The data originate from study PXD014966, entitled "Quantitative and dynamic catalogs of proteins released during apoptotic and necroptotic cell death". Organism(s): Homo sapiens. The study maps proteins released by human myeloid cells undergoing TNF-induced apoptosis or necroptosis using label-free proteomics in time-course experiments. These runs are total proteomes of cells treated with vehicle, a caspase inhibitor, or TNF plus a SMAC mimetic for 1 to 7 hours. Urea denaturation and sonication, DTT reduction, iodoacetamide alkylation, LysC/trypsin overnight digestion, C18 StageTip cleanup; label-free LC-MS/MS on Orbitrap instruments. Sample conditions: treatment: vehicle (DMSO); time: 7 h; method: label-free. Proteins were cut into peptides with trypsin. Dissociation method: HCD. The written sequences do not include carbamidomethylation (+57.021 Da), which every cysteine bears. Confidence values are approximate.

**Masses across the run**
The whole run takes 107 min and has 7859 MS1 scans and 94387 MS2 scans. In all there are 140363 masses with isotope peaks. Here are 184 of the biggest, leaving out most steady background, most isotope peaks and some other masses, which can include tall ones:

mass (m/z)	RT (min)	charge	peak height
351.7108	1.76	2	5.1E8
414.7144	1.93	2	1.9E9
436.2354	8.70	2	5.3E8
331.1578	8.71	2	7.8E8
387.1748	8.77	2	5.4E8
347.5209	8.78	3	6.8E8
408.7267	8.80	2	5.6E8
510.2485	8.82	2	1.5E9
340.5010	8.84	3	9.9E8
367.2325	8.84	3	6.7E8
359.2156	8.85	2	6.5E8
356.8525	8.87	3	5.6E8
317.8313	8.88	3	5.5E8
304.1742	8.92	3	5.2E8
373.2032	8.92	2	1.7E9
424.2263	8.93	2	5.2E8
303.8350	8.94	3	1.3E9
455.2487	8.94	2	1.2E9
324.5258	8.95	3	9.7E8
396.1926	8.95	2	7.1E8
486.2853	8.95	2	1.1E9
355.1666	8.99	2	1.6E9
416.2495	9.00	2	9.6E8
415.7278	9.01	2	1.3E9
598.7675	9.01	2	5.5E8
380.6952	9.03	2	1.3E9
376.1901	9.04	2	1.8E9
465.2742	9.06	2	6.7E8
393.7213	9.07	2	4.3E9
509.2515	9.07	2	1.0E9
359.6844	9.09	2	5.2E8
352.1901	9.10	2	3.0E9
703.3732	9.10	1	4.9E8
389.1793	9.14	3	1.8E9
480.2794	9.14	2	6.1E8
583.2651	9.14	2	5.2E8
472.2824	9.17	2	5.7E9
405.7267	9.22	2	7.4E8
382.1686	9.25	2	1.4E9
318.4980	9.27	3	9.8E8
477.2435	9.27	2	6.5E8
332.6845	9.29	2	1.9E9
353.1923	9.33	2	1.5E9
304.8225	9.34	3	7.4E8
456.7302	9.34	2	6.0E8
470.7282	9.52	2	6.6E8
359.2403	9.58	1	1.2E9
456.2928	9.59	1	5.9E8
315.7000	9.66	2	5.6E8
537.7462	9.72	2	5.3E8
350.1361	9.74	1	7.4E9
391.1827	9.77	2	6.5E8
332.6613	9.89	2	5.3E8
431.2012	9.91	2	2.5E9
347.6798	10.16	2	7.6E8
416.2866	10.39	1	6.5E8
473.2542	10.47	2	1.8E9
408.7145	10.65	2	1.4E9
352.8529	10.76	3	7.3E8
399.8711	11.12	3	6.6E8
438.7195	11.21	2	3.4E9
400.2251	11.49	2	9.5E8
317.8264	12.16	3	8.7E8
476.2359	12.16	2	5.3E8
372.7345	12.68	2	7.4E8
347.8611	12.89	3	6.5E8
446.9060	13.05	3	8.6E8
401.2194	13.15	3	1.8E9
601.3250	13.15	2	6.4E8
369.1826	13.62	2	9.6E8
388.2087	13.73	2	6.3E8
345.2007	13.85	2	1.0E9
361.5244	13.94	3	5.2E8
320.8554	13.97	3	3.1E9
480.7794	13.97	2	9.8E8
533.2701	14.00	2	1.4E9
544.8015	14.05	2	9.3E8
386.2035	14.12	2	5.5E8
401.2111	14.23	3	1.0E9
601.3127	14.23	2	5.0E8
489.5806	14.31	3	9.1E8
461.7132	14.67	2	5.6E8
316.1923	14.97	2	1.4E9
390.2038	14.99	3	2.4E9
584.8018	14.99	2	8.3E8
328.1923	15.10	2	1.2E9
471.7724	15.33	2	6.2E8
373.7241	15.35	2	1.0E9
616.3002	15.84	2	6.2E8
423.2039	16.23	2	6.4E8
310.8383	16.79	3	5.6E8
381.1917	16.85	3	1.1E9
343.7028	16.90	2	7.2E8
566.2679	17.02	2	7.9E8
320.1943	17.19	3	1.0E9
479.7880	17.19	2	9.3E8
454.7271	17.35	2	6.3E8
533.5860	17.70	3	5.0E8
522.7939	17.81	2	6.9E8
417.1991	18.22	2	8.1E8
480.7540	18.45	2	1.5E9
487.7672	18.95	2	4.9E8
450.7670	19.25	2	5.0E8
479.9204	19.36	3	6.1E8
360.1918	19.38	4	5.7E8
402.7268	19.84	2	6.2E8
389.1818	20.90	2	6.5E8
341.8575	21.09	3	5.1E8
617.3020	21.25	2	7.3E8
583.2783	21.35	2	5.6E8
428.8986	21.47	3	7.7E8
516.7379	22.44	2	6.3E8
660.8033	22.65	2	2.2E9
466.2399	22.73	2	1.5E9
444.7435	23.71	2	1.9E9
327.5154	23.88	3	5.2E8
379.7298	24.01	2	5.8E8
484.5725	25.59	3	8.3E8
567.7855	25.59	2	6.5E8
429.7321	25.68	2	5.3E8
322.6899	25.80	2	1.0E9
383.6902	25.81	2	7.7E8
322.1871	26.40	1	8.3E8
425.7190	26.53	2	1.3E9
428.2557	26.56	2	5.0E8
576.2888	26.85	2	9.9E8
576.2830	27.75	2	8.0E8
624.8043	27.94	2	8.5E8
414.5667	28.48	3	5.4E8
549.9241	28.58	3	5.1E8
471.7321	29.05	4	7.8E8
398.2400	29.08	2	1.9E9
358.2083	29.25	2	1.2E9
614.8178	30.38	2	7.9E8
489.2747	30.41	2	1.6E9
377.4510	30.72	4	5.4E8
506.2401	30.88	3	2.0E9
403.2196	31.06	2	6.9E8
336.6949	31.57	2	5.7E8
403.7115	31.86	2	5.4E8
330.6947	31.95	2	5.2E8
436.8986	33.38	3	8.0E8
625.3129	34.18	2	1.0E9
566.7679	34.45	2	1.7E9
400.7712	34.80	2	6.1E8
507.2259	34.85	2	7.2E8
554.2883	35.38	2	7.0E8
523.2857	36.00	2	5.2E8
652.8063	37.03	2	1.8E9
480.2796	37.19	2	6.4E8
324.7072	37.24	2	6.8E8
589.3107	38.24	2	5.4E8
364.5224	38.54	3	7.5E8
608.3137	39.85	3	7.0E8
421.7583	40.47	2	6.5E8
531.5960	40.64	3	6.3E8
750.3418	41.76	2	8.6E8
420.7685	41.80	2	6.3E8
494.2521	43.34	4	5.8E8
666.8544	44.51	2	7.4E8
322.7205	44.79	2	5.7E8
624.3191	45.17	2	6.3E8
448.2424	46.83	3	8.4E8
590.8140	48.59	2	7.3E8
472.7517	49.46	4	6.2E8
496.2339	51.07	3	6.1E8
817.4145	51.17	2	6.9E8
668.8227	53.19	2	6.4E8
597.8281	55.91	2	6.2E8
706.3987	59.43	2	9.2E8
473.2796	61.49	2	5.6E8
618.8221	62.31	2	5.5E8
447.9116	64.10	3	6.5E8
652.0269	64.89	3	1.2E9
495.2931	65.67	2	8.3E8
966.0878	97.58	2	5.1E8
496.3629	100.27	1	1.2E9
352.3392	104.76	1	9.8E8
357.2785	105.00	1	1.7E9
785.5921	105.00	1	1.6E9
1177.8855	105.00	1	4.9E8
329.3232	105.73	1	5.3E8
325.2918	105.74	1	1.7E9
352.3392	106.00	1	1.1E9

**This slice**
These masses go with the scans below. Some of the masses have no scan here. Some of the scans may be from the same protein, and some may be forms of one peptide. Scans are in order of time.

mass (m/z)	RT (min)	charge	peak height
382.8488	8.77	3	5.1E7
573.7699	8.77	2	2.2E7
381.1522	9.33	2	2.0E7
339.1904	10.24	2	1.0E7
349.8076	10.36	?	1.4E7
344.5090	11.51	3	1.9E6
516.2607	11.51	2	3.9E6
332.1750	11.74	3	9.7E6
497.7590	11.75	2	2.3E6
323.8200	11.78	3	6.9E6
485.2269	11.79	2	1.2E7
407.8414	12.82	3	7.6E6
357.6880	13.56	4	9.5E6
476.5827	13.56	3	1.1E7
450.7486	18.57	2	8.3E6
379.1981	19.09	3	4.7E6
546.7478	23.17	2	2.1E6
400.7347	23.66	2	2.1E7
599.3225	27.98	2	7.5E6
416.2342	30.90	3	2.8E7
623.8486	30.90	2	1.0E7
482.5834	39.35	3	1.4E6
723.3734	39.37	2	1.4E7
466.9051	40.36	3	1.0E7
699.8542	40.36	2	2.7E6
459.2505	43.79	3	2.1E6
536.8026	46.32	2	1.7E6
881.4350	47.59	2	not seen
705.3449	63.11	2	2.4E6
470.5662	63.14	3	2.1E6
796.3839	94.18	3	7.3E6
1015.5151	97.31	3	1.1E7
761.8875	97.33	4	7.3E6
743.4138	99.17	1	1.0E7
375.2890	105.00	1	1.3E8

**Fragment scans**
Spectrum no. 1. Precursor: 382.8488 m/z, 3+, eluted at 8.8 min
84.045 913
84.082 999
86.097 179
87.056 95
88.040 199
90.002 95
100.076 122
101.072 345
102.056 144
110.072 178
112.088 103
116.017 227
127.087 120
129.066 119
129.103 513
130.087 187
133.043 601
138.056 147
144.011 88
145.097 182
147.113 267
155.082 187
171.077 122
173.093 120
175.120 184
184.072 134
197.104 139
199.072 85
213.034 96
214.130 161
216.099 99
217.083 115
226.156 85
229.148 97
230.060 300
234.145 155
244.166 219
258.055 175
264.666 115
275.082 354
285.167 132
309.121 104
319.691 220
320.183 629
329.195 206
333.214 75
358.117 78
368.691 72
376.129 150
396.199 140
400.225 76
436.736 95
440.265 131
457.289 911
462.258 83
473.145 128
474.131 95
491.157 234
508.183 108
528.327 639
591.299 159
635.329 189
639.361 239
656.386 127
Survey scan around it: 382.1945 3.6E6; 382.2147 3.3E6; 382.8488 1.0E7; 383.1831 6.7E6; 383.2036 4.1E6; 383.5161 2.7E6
Sequences that fit:
1) CNTDQAGRPK (0.99)
Source protein: DNA replication licensing factor MCM5 (MCM5, P33992)
What each peak is:
y1: 147.113
y2: 244.166
y4: 457.289
y4²⁺: 229.148
y5: 528.327
y5²⁺: 264.666
y6: 656.386
y8²⁺: 436.736
b2: 275.082
b3: 376.129
b4: 491.157
y1-H2O: 129.103
y1-NH3: 130.087
y2-H2O: 226.156
y4-NH3: 440.265
y6-NH3: 639.361
y6-NH3²⁺: 320.183
b2-NH3: 258.055
b3-H2O: 358.117
b4-H2O: 473.145
b4-NH3: 474.131
a1: 133.043
internal-AGR: 285.167
Q-NH3 immonium: 84.045
K-NH3 immonium: 84.082
N immonium: 87.056
D immonium: 88.040
Q immonium: 101.072
R-NH3 immonium: 112.088

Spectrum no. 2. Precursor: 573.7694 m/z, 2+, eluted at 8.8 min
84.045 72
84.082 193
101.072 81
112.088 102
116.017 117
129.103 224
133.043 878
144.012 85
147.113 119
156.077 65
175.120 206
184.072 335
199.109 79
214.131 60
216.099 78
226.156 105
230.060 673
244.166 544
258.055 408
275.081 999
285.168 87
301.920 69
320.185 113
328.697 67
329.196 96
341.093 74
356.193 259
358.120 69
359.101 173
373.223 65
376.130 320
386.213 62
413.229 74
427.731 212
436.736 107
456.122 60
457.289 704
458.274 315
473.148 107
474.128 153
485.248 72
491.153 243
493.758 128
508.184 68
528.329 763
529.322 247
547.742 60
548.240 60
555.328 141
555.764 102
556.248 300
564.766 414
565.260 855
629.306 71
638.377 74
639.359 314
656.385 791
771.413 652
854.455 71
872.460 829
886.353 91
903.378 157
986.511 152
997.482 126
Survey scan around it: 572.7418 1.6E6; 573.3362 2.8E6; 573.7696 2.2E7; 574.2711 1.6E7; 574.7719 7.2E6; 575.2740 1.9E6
Same neutral mass as scan 1, at another charge and at about the same time. Shared peaks include that scan's b3, b4, y1, y2, y4, y5, y6 and y8²⁺.
Sequences that fit:
1) CNTDQAGRPK (0.99)
Source protein: DNA replication licensing factor MCM5 (MCM5, P33992)
What each peak is:
y1: 147.113
y2: 244.166
y4: 457.289
y5: 528.329
y6: 656.385
y6²⁺: 328.697
y7: 771.413
y7²⁺: 386.213
y8: 872.460
y8²⁺: 436.736
y9: 986.511
y9²⁺: 493.758
b2: 275.081
b3: 376.130
b4: 491.153
b8: 903.378
y1-H2O: 129.103
y2-H2O: 226.156
y6-NH3: 639.359
y6-NH3²⁺: 320.185
y8-H2O: 854.455
y8-H2O²⁺: 427.731
y9-NH3²⁺: 485.248
b2-NH3: 258.055
b3-H2O: 358.120
b3-NH3: 359.101
b4-H2O: 473.148
b4-NH3: 474.128
b8-NH3: 886.353
a1: 133.043
prec-H2O²⁺: 564.766
prec-NH3²⁺: 565.260
internal-GR: 214.131
internal-NT: 216.099
internal-AGR: 285.168
internal-QAGR: 413.229
Q-NH3 immonium: 84.045
K-NH3 immonium: 84.082
Q immonium: 101.072
R-NH3 immonium: 112.088

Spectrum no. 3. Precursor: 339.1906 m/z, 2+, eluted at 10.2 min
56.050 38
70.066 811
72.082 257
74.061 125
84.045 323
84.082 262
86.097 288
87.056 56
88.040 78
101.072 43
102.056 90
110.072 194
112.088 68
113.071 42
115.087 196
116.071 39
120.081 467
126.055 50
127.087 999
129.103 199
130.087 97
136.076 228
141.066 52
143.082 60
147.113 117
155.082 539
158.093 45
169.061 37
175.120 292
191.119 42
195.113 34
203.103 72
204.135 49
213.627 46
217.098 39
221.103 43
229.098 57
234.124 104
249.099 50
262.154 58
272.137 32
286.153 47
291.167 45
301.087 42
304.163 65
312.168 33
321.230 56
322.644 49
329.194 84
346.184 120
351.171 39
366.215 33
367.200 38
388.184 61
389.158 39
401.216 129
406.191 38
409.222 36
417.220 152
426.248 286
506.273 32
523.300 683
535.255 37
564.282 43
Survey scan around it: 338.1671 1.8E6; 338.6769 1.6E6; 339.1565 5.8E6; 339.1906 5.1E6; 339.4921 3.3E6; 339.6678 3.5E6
Sequences that fit:
1) GPPPPGR (0.90)
Source protein: Actin nucleation-promoting factor WAS (WAS, P42768)
What each peak is:
y1: 175.120
y3: 329.194
y4: 426.248
y4²⁺: 213.627
y5: 523.300
y5²⁺: 262.154
b2: 155.082
y1-NH3: 158.093
y3-NH3: 312.168
y4-NH3: 409.222
y5-NH3: 506.273
b3-H2O: 234.124
a2: 127.087
internal-PP: 195.113
P immonium: 70.066
R-NH3 immonium: 112.088

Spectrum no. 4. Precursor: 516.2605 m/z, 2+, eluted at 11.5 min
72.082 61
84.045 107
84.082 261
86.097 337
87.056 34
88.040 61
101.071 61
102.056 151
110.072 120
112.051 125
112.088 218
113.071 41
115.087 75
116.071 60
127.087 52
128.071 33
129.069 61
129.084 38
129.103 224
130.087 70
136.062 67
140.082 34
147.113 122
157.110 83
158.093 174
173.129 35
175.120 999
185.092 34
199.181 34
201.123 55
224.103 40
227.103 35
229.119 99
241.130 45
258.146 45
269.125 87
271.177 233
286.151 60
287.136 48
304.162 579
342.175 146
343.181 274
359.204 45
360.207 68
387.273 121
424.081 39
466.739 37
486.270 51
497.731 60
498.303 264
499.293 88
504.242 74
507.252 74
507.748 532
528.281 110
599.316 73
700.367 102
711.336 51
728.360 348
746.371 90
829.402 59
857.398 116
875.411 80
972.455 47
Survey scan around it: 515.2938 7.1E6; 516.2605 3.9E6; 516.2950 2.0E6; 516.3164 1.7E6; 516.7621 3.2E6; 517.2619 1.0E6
Sequences that fit:
1) RELEAEER (0.99)
Source protein: Large ribosomal subunit protein mL64 (GADD45GIP1, Q8TAE8)
What each peak is:
y1: 175.120
y2: 304.162
y4: 504.242
y6: 746.371
y7: 875.411
b2: 286.151
b4: 528.281
b5: 599.316
b6: 728.360
b7: 857.398
y1-H2O: 157.110
y1-NH3: 158.093
y2-NH3: 287.136
b2-NH3: 269.125
b6-NH3: 711.336
a6: 700.367
a7: 829.402
prec-H2O²⁺: 507.252
prec-NH3²⁺: 507.748
E-H2O immonium: 84.045
L/I immonium: 86.097
E immonium: 102.056
R-NH3 immonium: 112.088

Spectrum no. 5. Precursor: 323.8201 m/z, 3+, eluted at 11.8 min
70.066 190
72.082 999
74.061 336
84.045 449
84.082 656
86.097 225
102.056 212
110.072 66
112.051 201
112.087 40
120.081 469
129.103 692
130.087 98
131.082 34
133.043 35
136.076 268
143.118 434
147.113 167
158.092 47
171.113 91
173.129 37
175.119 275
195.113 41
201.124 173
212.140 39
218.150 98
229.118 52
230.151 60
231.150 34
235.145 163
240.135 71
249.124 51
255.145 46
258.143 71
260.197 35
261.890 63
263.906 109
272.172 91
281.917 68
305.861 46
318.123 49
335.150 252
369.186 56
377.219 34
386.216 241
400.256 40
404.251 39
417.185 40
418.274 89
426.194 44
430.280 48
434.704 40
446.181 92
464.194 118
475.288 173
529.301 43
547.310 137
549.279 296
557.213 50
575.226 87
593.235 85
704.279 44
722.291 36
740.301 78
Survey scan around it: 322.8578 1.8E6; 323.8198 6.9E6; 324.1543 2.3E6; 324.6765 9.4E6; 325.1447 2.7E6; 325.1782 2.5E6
Sequences that fit:
1) TKFEECR (0.99)
Source protein: Ran-specific GTPase-activating protein (RANBP1, P43487)
What each peak is:
y1: 175.119
y2: 335.150
y3: 464.194
y4: 593.235
y5: 740.301
y6²⁺: 434.704
b2: 230.151
b3: 377.219
y1-NH3: 158.092
y2-NH3: 318.123
y3-H2O: 446.181
y4-H2O: 575.226
y5-H2O: 722.291
y6-NH3²⁺: 426.194
b2-H2O: 212.140
a1: 74.061
E-H2O immonium: 84.045
K-NH3 immonium: 84.082
E immonium: 102.056
R-NH3 immonium: 112.087
F immonium: 120.081
C(cam) immonium: 133.043

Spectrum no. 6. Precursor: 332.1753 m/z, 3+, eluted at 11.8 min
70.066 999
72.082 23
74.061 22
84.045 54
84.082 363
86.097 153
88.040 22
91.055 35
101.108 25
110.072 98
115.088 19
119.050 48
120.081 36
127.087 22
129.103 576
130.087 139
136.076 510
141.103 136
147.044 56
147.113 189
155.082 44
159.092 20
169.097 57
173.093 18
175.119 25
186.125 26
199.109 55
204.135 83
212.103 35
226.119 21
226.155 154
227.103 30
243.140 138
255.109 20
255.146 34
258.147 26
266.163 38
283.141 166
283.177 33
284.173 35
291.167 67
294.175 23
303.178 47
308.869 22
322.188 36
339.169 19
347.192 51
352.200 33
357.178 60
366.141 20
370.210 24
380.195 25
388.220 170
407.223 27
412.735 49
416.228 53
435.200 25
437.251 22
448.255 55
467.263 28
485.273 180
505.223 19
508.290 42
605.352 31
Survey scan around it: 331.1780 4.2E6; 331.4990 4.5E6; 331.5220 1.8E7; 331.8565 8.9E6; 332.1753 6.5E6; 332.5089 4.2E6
Sequences that fit:
1) YPEHAIHK (0.98)
Source protein: DNA replication licensing factor MCM5 (MCM5, P33992)
What each peak is:
y1: 147.113
y1²⁺: 74.061
y2: 284.173
y5: 605.352
y5²⁺: 303.178
y7²⁺: 416.228
y1-H2O: 129.103
y1-NH3: 130.087
y2-H2O: 266.163
y7-H2O²⁺: 407.223
b4-H2O²⁺: 255.109
internal-PE-CO: 199.109
internal-PE: 227.103
internal-HAI: 322.188
internal-PEHA: 435.200
P immonium: 70.066
E-H2O immonium: 84.045
K-NH3 immonium: 84.082
L/I immonium: 86.097
K immonium: 101.108
H immonium: 110.072
Y immonium: 136.076

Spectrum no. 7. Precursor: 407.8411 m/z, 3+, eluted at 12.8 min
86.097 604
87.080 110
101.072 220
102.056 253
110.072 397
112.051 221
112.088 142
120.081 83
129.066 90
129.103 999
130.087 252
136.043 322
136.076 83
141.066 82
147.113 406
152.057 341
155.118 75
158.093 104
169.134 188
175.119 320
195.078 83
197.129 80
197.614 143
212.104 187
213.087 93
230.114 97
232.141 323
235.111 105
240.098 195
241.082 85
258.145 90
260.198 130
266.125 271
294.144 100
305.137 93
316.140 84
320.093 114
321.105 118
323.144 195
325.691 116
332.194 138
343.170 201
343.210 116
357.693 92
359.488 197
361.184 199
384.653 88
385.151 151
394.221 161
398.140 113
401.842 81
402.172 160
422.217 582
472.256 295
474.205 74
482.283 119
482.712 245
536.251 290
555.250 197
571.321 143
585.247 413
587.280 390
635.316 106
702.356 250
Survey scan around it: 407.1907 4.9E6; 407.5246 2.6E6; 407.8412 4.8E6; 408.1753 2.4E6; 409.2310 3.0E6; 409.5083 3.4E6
Sequences that fit: no peptide assigned

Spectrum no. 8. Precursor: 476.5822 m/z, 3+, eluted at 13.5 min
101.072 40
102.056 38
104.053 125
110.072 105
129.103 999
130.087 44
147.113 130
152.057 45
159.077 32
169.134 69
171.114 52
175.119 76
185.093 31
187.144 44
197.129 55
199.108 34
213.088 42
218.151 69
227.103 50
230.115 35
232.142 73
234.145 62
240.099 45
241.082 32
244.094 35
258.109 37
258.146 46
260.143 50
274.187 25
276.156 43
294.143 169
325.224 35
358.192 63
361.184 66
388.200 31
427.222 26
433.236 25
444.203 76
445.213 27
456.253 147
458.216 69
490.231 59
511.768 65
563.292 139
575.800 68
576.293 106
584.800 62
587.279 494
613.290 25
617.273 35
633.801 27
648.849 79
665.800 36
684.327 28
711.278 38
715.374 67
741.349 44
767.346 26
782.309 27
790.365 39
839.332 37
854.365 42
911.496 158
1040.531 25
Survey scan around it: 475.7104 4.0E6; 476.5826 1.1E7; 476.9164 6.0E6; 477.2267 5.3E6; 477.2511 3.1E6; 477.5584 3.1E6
Sequences that fit:
1) MKQEPVKPEEGR (0.99)
Source protein: Transforming protein RhoA (RHOA, P61586)
What each peak is:
y1: 175.119
y2: 232.142
y3: 361.184
y4: 490.231
y5: 587.279
y5²⁺: 294.143
y6: 715.374
y6²⁺: 358.192
y8: 911.496
y8²⁺: 456.253
y9: 1040.531
y10²⁺: 584.800
y11²⁺: 648.849
b2: 260.143
b3: 388.200
y9-H2O²⁺: 511.768
y10-H2O²⁺: 575.800
y10-NH3²⁺: 576.293
internal-PVK: 325.224
Q immonium: 101.072
E immonium: 102.056
M immonium: 104.053

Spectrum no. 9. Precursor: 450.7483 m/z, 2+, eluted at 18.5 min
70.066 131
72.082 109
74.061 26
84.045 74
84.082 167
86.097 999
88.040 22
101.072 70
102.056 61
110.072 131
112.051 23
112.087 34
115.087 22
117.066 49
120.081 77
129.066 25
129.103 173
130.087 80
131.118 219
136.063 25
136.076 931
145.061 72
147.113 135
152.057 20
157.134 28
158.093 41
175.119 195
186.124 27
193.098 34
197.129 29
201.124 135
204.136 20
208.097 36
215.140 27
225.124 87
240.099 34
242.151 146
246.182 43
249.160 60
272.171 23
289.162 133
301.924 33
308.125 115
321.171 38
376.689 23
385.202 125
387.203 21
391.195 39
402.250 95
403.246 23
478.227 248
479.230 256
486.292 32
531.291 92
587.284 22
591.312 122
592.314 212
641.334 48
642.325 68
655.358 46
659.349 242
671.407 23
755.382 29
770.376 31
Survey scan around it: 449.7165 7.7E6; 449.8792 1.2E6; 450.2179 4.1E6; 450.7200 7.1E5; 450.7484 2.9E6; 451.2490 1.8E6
Sequences that fit:
1) LQQELGGR (0.99)
Source protein: RUN and FYVE domain-containing protein 1 (RUFY1, Q96T51)
What each peak is:
y1: 175.119
y3: 289.162
y4: 402.250
y5: 531.291
y6: 659.349
b2: 242.151
y1-NH3: 158.093
y6-H2O: 641.334
y6-NH3: 642.325
y6-H2O²⁺: 321.171
y7-NH3: 770.376
y7-H2O²⁺: 385.202
b2-NH3: 225.124
E-H2O immonium: 84.045
L/I immonium: 86.097
Q immonium: 101.072
E immonium: 102.056
R-NH3 immonium: 112.087
Probably co-isolated: SGYLSSER (2+, m/z 449.72): b2 145.061, b3 308.125, y3 391.195, y4 478.227, y5 591.312

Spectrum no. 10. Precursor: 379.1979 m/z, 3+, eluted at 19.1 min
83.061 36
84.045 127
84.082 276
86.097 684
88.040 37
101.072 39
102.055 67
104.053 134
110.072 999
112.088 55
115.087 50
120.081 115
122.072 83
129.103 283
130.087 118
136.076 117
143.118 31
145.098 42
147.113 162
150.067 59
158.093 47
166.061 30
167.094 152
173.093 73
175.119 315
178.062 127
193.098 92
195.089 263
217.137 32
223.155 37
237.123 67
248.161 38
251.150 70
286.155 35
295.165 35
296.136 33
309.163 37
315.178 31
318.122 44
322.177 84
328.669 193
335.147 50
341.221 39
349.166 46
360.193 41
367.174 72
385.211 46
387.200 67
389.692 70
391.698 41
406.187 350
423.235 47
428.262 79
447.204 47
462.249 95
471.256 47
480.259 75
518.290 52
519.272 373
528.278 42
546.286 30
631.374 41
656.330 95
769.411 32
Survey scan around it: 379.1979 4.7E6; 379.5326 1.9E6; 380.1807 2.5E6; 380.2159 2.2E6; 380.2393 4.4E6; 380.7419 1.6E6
Sequences that fit:
1) GHTALHLACR (0.99)
Source protein: NF-kappa-B inhibitor beta (NFKBIB, Q15653)
What each peak is:
y1: 175.119
y2: 335.147
y3: 406.187
y4: 519.272
y5: 656.330
y5²⁺: 328.669
y6: 769.411
y6²⁺: 385.211
y8²⁺: 471.256
y9³⁺: 360.193
b2: 195.089
b3: 296.136
b4: 367.174
b5: 480.259
b6²⁺: 309.163
y1-NH3: 158.093
y2-NH3: 318.122
b4-H2O: 349.166
b5-H2O: 462.249
a2: 167.094
internal-TA-CO: 145.098
internal-TA: 173.093
internal-LH-CO: 223.155
internal-LH: 251.150
internal-HTAL: 423.235
L/I immonium: 86.097
H immonium: 110.072
R-NH3 immonium: 112.088

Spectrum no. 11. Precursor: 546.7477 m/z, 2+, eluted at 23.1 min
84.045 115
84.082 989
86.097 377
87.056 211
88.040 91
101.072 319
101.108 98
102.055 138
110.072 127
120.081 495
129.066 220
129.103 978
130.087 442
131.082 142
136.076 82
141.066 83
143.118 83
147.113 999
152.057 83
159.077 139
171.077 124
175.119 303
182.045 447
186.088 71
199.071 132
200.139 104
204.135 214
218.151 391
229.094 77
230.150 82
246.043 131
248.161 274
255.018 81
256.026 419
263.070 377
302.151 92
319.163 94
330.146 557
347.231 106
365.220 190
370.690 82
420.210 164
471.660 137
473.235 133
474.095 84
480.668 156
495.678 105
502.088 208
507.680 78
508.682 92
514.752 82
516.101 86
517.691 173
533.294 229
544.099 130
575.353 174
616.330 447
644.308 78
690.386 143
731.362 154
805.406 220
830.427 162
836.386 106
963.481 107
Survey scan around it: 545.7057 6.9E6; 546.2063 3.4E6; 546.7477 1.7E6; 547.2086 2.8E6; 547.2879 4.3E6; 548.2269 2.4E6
Sequences that fit:
1) DM(ox)VDPVTGDK (0.99)
Source protein: Nitric oxide synthase-interacting protein (NOSIP, Q9Y314)
What each peak is:
y1: 147.113
y3: 319.163
y4: 420.210
y6: 616.330
y7: 731.362
y8: 830.427
b2: 263.070
y1-H2O: 129.103
y1-NH3: 130.087
b2-CH4SO: 199.071
a1: 88.040
prec-CH4SO²⁺: 514.752
K-NH3 immonium: 84.082
K immonium: 101.108

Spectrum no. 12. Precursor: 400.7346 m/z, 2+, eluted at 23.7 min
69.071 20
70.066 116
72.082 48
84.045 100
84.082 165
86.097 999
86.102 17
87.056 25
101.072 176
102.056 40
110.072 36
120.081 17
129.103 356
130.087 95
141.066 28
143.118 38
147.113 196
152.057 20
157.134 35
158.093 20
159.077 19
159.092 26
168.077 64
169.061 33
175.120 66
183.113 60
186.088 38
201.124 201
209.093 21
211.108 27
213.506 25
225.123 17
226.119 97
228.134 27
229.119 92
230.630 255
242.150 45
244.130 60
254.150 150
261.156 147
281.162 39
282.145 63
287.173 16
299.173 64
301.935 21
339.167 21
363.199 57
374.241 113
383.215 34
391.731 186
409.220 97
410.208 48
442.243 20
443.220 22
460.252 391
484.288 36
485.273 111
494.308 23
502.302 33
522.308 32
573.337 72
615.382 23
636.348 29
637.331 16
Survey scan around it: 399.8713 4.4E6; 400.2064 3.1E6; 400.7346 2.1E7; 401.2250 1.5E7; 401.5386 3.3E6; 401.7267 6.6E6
Sequences that fit:
1) QGIQLNK (0.99)
Source protein: Actin nucleation-promoting factor WAS (WAS, P42768)
What each peak is:
y1: 147.113
y2: 261.156
y3: 374.241
y4: 502.302
y5: 615.382
b2: 186.088
b3: 299.173
y1-H2O: 129.103
y1-NH3: 130.087
y2-NH3: 244.130
y4-H2O: 484.288
y4-NH3: 485.273
b2-H2O: 168.077
b2-NH3: 169.061
b3-H2O: 281.162
b3-NH3: 282.145
b4-H2O: 409.220
b4-NH3: 410.208
b5-H2O: 522.308
b6-H2O: 636.348
b6-NH3: 637.331
a1: 101.072
a2: 158.093
prec-H2O²⁺: 391.731
internal-LN: 228.134
internal-IQ: 242.150
Q-NH3 immonium: 84.045
K-NH3 immonium: 84.082
L/I immonium: 86.097
N immonium: 87.056

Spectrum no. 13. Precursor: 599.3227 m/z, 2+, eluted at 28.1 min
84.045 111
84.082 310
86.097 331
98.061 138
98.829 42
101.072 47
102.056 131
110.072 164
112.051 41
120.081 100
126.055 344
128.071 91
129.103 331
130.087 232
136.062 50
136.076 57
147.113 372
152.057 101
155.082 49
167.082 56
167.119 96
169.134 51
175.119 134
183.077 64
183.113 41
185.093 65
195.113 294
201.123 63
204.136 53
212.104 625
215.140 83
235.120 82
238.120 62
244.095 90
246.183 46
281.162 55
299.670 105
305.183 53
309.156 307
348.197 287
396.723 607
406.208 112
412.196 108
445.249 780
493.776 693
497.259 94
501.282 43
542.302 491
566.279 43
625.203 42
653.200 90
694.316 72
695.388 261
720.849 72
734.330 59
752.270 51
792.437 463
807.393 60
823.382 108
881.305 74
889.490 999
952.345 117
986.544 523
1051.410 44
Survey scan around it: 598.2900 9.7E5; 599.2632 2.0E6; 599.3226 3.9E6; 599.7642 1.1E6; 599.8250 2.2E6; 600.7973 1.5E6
Sequences that fit:
1) GGPPPPPPPATGR (0.99)
Source protein: Actin nucleation-promoting factor WAS (WAS, P42768)
What each peak is:
y1: 175.119
y5: 501.282
y6²⁺: 299.670
y7: 695.388
y7²⁺: 348.197
y8: 792.437
y8²⁺: 396.723
y9: 889.490
y9²⁺: 445.249
y10: 986.544
y10²⁺: 493.776
y11²⁺: 542.302
b3: 212.104
b4: 309.156
b5: 406.208
a4: 281.162
internal-GP: 155.082
internal-PP-CO: 167.119
internal-PP: 195.113

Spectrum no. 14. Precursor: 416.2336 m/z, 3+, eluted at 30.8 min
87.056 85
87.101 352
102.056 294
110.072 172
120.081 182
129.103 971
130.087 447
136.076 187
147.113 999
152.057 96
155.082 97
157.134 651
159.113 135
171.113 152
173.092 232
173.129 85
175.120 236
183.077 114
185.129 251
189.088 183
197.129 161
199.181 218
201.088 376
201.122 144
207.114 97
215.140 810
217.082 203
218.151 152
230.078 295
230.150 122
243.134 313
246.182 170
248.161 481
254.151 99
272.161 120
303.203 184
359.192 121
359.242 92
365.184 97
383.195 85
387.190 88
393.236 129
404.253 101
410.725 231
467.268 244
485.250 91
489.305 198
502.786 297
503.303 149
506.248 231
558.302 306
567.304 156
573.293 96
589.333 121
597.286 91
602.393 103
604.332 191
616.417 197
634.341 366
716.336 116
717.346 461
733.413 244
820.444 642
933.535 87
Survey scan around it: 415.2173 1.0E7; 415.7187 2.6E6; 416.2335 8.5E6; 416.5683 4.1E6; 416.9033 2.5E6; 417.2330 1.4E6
Sequences that fit:
1) LEALSVKEETK (0.99)
Source protein: Ran-specific GTPase-activating protein (RANBP1, P43487)
What each peak is:
y1: 147.113
y2: 248.161
y4: 506.248
y5: 634.341
y6: 733.413
y7: 820.444
y7²⁺: 410.725
y8: 933.535
y8²⁺: 467.268
y9²⁺: 502.786
y10²⁺: 567.304
b2: 243.134
y1-H2O: 129.103
y1-NH3: 130.087
y2-H2O: 230.150
y3-H2O: 359.192
y10-H2O²⁺: 558.302
a2: 215.140
internal-AL-CO: 157.134
internal-EA-CO: 173.092
internal-LS-CO: 173.129
internal-EA-H2O: 183.077
internal-AL: 185.129
internal-EA: 201.088
internal-LS: 201.122
internal-ALS-H2O: 254.151
internal-ALS: 272.161
internal-KEE: 387.190
E immonium: 102.056

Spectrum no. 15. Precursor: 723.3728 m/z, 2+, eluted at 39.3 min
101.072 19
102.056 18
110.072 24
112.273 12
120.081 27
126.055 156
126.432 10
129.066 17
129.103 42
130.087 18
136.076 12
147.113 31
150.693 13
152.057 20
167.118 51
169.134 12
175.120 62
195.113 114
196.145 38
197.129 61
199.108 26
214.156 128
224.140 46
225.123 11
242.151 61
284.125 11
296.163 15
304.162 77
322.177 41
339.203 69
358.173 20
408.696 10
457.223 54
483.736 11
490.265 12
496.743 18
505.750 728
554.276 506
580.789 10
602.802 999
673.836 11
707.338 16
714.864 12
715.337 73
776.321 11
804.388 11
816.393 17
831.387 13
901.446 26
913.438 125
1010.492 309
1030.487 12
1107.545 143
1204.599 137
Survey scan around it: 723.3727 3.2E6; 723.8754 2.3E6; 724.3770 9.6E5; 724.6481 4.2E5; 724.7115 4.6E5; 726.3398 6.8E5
Sequences that fit:
1) QLPPPPTPANEER (0.99)
Source protein: Actin nucleation-promoting factor WAS (WAS, P42768)
What each peak is:
y1: 175.120
y2: 304.162
y6: 715.337
y6²⁺: 358.173
y7: 816.393
y7²⁺: 408.696
y8: 913.438
y8²⁺: 457.223
y9: 1010.492
y9²⁺: 505.750
y10: 1107.545
y10²⁺: 554.276
y11: 1204.599
y11²⁺: 602.802
b2: 242.151
b3: 339.203
y9-H2O²⁺: 496.743
b2-H2O: 224.140
b2-NH3: 225.123
b3-NH3: 322.177
a1: 101.072
a2: 214.156
prec-NH3²⁺: 714.864
internal-PP-CO: 167.118
internal-PP: 195.113
internal-PT: 199.108
internal-PPT: 296.163
internal-PPPPT: 490.265
E immonium: 102.056

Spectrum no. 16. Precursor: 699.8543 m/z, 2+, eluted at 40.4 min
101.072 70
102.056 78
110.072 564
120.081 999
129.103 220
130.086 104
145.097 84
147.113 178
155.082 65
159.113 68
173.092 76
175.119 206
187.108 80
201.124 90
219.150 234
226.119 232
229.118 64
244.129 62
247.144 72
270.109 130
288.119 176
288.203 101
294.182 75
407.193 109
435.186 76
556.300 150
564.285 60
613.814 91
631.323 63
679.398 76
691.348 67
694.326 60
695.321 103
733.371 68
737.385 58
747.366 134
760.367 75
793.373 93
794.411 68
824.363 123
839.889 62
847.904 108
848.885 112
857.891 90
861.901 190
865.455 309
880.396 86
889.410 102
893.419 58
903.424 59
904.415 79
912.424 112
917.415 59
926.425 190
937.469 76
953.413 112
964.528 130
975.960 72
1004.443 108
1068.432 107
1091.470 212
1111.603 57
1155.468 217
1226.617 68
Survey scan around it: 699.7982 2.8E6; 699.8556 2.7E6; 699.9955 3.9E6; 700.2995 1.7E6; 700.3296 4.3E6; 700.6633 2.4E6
Sequences that fit:
1) ATDFVADRAGTFK (0.99)
Source protein: Isocitrate dehydrogenase [NADP], mitochondrial (IDH2, P48735)
What each peak is:
y1: 147.113
y2: 294.182
y6: 679.398
y7: 794.411
y8: 865.455
y9: 964.528
y10: 1111.603
y10²⁺: 556.300
y11: 1226.617
y11²⁺: 613.814
b2: 173.092
b3: 288.119
b4: 435.186
y1-H2O: 129.103
y1-NH3: 130.086
b2-H2O: 155.082
b3-H2O: 270.109
a2: 145.097
a4: 407.193
prec-NH3²⁺: 691.348
F immonium: 120.081
Probably co-isolated: GSVSDEEMM(ox)ELR (2+, m/z 699.80): y1 175.119, b3 244.129, y2 288.203, y4 564.285, y5 695.321, y6 824.363, y7 953.413, y8 1068.432, y9 1155.468

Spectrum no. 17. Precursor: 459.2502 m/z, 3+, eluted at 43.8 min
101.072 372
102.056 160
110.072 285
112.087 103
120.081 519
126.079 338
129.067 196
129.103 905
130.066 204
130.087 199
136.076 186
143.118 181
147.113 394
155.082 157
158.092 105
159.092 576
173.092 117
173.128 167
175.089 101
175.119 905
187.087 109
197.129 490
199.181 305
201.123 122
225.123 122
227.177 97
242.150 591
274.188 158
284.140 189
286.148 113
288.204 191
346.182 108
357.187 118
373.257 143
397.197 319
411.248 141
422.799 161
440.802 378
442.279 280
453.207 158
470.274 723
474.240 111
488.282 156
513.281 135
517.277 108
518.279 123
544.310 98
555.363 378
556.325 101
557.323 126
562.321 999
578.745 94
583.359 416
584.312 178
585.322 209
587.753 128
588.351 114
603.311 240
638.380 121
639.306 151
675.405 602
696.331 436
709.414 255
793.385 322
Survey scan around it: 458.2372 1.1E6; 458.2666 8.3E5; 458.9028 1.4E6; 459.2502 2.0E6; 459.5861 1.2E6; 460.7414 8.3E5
Sequences that fit:
1) REAIIPGSVYDR (0.99)
Source protein: Regulator of nonsense transcripts 1 (UPF1, Q92900)
What each peak is:
y1: 175.119
y3: 453.207
y5: 639.306
y6: 696.331
y7: 793.385
y7²⁺: 397.197
b2: 286.148
b3: 357.187
b4: 470.274
b5: 583.359
y1-NH3: 158.092
a4: 442.279
a5: 555.363
E immonium: 102.056
R-NH3 immonium: 112.087
Y immonium: 136.076

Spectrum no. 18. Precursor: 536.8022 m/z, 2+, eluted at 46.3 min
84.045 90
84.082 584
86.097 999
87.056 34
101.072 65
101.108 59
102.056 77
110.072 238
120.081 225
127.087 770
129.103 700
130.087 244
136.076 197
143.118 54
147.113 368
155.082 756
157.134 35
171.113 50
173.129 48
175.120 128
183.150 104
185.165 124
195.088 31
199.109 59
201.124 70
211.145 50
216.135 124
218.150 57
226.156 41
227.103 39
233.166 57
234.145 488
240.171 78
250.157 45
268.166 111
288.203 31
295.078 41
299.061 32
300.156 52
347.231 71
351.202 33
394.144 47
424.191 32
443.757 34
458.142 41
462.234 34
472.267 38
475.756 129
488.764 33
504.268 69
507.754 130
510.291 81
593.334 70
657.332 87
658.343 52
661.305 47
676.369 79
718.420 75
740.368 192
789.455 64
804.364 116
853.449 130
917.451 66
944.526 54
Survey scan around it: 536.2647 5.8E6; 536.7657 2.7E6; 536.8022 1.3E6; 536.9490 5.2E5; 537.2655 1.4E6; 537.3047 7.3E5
Sequences that fit:
1) KPEPLDFVK (0.45)
Source protein: Zinc finger protein Pegasus (IKZF5, Q9H5V7), if the peptide is right
What each peak is:
y1: 147.113
y6: 718.420
y8: 944.526
b2: 226.156
y1-H2O: 129.103
y1-NH3: 130.087
y6-NH3²⁺: 351.202
a1: 101.108
E-H2O immonium: 84.045
K-NH3 immonium: 84.082
L/I immonium: 86.097
E immonium: 102.056
F immonium: 120.081
Probably co-isolated: GPLM(ox)M(ox)YISK (2+, m/z 536.26): b2 155.082, y2 234.145, b3 268.166, y3 347.231, y4 510.291, y5 657.332, y6 804.364, y7 917.451

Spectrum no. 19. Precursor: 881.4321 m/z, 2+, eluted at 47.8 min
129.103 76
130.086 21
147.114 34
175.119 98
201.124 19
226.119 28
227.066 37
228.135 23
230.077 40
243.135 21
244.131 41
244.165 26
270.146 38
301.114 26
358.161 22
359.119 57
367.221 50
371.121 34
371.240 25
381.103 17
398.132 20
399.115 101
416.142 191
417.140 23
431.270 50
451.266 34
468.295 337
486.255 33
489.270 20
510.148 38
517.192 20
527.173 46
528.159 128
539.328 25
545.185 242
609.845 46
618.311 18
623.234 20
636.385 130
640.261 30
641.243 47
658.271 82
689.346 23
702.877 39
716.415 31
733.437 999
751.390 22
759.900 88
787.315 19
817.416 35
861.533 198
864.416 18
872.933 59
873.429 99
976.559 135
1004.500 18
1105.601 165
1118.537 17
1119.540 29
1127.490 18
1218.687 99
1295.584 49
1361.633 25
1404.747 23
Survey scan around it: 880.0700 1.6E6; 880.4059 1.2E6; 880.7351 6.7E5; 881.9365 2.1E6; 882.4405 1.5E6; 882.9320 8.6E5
Sequences that fit:
1) LSSLNQDN(deam)SLAEDNLK (0.45)
2) LSSLN(deam)QDNSLAEDNLK (0.30)
3) LSSLNQ(deam)DNSLAEDNLK (0.10)
Source protein: Thyroid receptor-interacting protein 11 (TRIP11, Q15643)
What each peak is for the first candidate:
y1: 147.114
y4: 489.270
y5: 618.311
y6: 689.346
y9: 1004.500
y12: 1361.633
b2: 201.124
y1-H2O: 129.103
y1-NH3: 130.086
b3-H2O: 270.146

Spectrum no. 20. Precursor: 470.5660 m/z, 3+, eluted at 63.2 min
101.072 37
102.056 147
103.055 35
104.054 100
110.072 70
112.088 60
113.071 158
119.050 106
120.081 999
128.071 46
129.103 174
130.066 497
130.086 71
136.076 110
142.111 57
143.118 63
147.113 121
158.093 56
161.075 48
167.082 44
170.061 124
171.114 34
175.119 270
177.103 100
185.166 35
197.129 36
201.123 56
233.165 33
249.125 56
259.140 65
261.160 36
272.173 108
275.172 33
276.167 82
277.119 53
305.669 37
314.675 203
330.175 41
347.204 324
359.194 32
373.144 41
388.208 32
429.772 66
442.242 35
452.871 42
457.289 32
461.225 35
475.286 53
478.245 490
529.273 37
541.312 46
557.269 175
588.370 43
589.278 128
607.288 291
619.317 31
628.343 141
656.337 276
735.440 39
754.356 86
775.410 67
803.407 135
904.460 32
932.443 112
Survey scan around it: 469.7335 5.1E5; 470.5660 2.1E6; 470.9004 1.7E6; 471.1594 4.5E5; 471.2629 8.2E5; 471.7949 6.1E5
Sequences that fit:
1) DGVREVFEMATR (0.99)
Source protein: Transforming protein RhoA (RHOA, P61586)
What each peak is:
y1: 175.119
y2: 276.167
y3: 347.204
y4: 478.245
y5: 607.288
y6: 754.356
y10²⁺: 619.317
b5: 557.269
b6: 656.337
b7: 803.407
b8: 932.443
y1-NH3: 158.093
y2-NH3: 259.140
y3-NH3: 330.175
y5-H2O: 589.278
a5: 529.273
a6: 628.343
a7: 775.410
internal-FE-CO: 249.125
internal-FE: 277.119
internal-GVRE: 442.242
E immonium: 102.056
M immonium: 104.054
R-NH3 immonium: 112.088
F immonium: 120.081

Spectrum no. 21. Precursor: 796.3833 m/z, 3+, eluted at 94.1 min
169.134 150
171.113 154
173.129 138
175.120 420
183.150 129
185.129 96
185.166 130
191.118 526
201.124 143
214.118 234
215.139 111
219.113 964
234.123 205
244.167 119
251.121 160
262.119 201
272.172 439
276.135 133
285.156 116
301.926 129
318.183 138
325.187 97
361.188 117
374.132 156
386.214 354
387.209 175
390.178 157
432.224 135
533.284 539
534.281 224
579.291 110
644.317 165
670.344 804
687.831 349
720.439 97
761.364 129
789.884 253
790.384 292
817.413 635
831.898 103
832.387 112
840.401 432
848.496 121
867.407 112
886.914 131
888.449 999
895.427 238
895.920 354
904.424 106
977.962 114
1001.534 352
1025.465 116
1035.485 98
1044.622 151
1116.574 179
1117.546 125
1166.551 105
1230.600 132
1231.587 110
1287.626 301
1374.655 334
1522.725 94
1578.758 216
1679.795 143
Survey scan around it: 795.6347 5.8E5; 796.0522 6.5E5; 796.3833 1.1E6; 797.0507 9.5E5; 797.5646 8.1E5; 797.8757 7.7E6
Sequences that fit:
1) FAVNFQTGFSGNDIAFHFNPR isolated at M+1 (0.85)
What each peak is:
y1: 175.120
y2: 272.172
y3: 386.214
y4: 533.284
y5: 670.344
y6: 817.413
y7: 888.449
y8: 1001.534
y10: 1230.600
y11: 1287.626
y11²⁺: 644.317
y12: 1374.655
y12²⁺: 687.831
y13²⁺: 761.364
y14: 1578.758
y14²⁺: 789.884
y15: 1679.795
y15²⁺: 840.401
y16²⁺: 904.424
y17²⁺: 977.962
b2: 219.113
b3: 318.183
b4: 432.224
b5: 579.291
y15-NH3²⁺: 831.898
y16-H2O²⁺: 895.427
y16-NH3²⁺: 895.920
a2: 191.118
prec-NH3³⁺: 790.384
internal-AV: 171.113
internal-IA: 185.129
internal-VN: 214.118
internal-NF-CO: 234.123
internal-NF: 262.119
internal-FQ: 276.135
internal-AVN: 285.156
internal-VNF: 361.188
internal-SGND: 374.132
internal-NFQ: 390.178

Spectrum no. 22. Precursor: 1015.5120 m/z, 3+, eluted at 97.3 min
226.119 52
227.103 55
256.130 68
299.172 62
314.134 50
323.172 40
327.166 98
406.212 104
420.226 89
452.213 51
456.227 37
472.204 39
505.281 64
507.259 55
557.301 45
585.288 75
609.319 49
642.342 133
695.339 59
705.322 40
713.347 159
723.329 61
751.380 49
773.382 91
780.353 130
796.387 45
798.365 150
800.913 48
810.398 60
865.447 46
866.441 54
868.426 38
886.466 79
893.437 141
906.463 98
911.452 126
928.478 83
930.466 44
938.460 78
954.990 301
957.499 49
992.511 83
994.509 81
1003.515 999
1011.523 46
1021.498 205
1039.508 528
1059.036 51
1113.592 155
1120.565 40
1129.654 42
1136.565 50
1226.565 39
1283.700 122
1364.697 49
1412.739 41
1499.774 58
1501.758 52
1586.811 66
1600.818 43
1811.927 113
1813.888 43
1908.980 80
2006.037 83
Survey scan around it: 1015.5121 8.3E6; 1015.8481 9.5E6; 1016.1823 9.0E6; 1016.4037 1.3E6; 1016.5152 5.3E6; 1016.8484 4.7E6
Sequences that fit:
1) TPGAPESSALQPPPQSSEGLVGALMHVMQK (0.98)
Source protein: Actin nucleation-promoting factor WAS (WAS, P42768)
What each peak is:
y3: 406.212
y4: 505.281
y5: 642.342
y6: 773.382
y7: 886.466
y8: 957.499
y10: 1113.592
y10²⁺: 557.301
y12: 1283.700
y13: 1412.739
y14: 1499.774
y15: 1586.811
y17: 1811.927
y17²⁺: 906.463
y18: 1908.980
y18²⁺: 954.990
y19: 2006.037
y19²⁺: 1003.515
b3: 256.130
b4: 327.166
b9: 798.365
b10: 911.452
b11: 1039.508
b12: 1136.565
y19-H2O²⁺: 994.509
y20-NH3²⁺: 1059.036
b9-H2O: 780.353
b10-H2O: 893.437
b11-H2O: 1021.498
a4: 299.172
internal-QP: 226.119
internal-PE: 227.103
internal-PES: 314.134
internal-QPP: 323.172
internal-QPPP: 420.226
internal-PGAPE: 452.213
internal-PESSA: 472.204
internal-PPPQS: 507.259
internal-PESSAL: 585.288

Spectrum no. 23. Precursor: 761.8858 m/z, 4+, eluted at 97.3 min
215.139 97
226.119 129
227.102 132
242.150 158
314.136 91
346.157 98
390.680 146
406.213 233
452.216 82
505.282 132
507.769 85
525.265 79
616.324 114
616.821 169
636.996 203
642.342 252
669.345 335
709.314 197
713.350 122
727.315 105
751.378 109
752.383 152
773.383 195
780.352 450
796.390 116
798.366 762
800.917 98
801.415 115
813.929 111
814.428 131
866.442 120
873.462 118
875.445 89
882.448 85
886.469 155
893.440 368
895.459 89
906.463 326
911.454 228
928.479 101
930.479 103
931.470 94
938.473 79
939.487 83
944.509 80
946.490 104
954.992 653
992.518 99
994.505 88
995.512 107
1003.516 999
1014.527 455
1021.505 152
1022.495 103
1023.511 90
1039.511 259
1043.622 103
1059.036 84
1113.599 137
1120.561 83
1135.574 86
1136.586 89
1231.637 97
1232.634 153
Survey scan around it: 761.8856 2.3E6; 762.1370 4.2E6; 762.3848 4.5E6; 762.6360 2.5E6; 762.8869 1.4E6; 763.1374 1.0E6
The same neutral mass as scan 22, at another charge and at about the same time. The peaks in common include scan 22's y4, y5, y6, y7, y10, y17²⁺, y18²⁺ and y19²⁺.
Sequences that fit:
1) TPGAPESSALQPPPQSSEGLVGALMHVMQK (0.90)
Source protein: Actin nucleation-promoting factor WAS (WAS, P42768)
What each peak is:
y3: 406.213
y4: 505.282
y5: 642.342
y6: 773.383
y7: 886.469
y9: 1014.527
y9²⁺: 507.769
y10: 1113.599
y17²⁺: 906.463
y18²⁺: 954.992
y18³⁺: 636.996
y19²⁺: 1003.516
y19³⁺: 669.345
y27³⁺: 930.479
b9: 798.366
b10: 911.454
b11: 1039.511
y19-H2O²⁺: 994.505
y20-NH3²⁺: 1059.036
b8-H2O: 709.314
b9-H2O: 780.352
b10-H2O: 893.440
b11-H2O: 1021.505
internal-QP: 226.119
internal-PE: 227.102
internal-LQ: 242.150
internal-PES: 314.136
internal-PGAPE: 452.216

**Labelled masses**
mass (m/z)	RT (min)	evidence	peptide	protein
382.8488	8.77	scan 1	CNTDQAGRPK	MCM5
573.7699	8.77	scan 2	CNTDQAGRPK	MCM5
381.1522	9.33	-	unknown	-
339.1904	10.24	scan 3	GPPPPGR	WAS
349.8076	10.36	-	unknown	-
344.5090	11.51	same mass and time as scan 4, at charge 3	RELEAEER	GADD45GIP1
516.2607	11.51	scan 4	RELEAEER	GADD45GIP1
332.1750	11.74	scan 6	YPEHAIHK	MCM5
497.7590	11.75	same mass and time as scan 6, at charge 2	YPEHAIHK	MCM5
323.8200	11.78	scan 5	TKFEECR	RANBP1
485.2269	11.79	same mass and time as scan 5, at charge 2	TKFEECR	RANBP1
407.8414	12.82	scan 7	unknown	-
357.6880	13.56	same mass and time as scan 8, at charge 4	MKQEPVKPEEGR	RHOA
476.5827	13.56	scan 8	MKQEPVKPEEGR	RHOA
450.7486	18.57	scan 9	LQQELGGR	RUFY1
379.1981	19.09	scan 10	GHTALHLACR	NFKBIB
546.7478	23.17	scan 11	DM(ox)VDPVTGDK	NOSIP
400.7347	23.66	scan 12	QGIQLNK	WAS
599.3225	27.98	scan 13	GGPPPPPPPATGR	WAS
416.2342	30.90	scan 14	LEALSVKEETK	RANBP1
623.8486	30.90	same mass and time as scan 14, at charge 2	LEALSVKEETK	RANBP1
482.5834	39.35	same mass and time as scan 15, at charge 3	QLPPPPTPANEER	WAS
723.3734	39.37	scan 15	QLPPPPTPANEER	WAS
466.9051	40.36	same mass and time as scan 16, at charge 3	ATDFVADRAGTFK	IDH2
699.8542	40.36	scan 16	ATDFVADRAGTFK	IDH2
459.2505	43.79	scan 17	REAIIPGSVYDR	UPF1
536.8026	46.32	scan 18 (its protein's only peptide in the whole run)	KPEPLDFVK (only a guess)	IKZF5, if the peptide is right (rests on one peptide)
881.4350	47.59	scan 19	LSSLNQDN(deam)SLAEDNLK (site uncertain)	TRIP11
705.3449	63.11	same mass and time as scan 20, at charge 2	DGVREVFEMATR	RHOA
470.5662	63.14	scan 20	DGVREVFEMATR	RHOA
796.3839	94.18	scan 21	FAVNFQTGFSGNDIAFHFNPR isolated at M+1	-
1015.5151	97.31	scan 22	TPGAPESSALQPPPQSSEGLVGALMHVMQK	WAS
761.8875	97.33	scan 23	TPGAPESSALQPPPQSSEGLVGALMHVMQK	WAS
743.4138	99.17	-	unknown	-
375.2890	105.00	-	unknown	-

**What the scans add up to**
- Scans 1, 2 and 6: 2 peptides of DNA replication licensing factor MCM5 (MCM5, P33992). These scans cover residues 197-206 and 703-710 of its 734 residues.
- Scans 3, 12, 13, 15, 22 and 23: 5 peptides of Actin nucleation-promoting factor WAS (WAS, P42768). These scans cover residues 158-170, 358-377 and 440-476 of its 502 residues.
- Scans 5 and 14: 2 peptides of Ran-specific GTPase-activating protein (RANBP1, P43487). These scans cover residues 153-159 and 184-194 of its 201 residues.
- Scans 8 and 20: 2 peptides of Transforming protein RhoA (RHOA, P61586). These scans cover residues 134-145 and 165-176 of its 193 residues.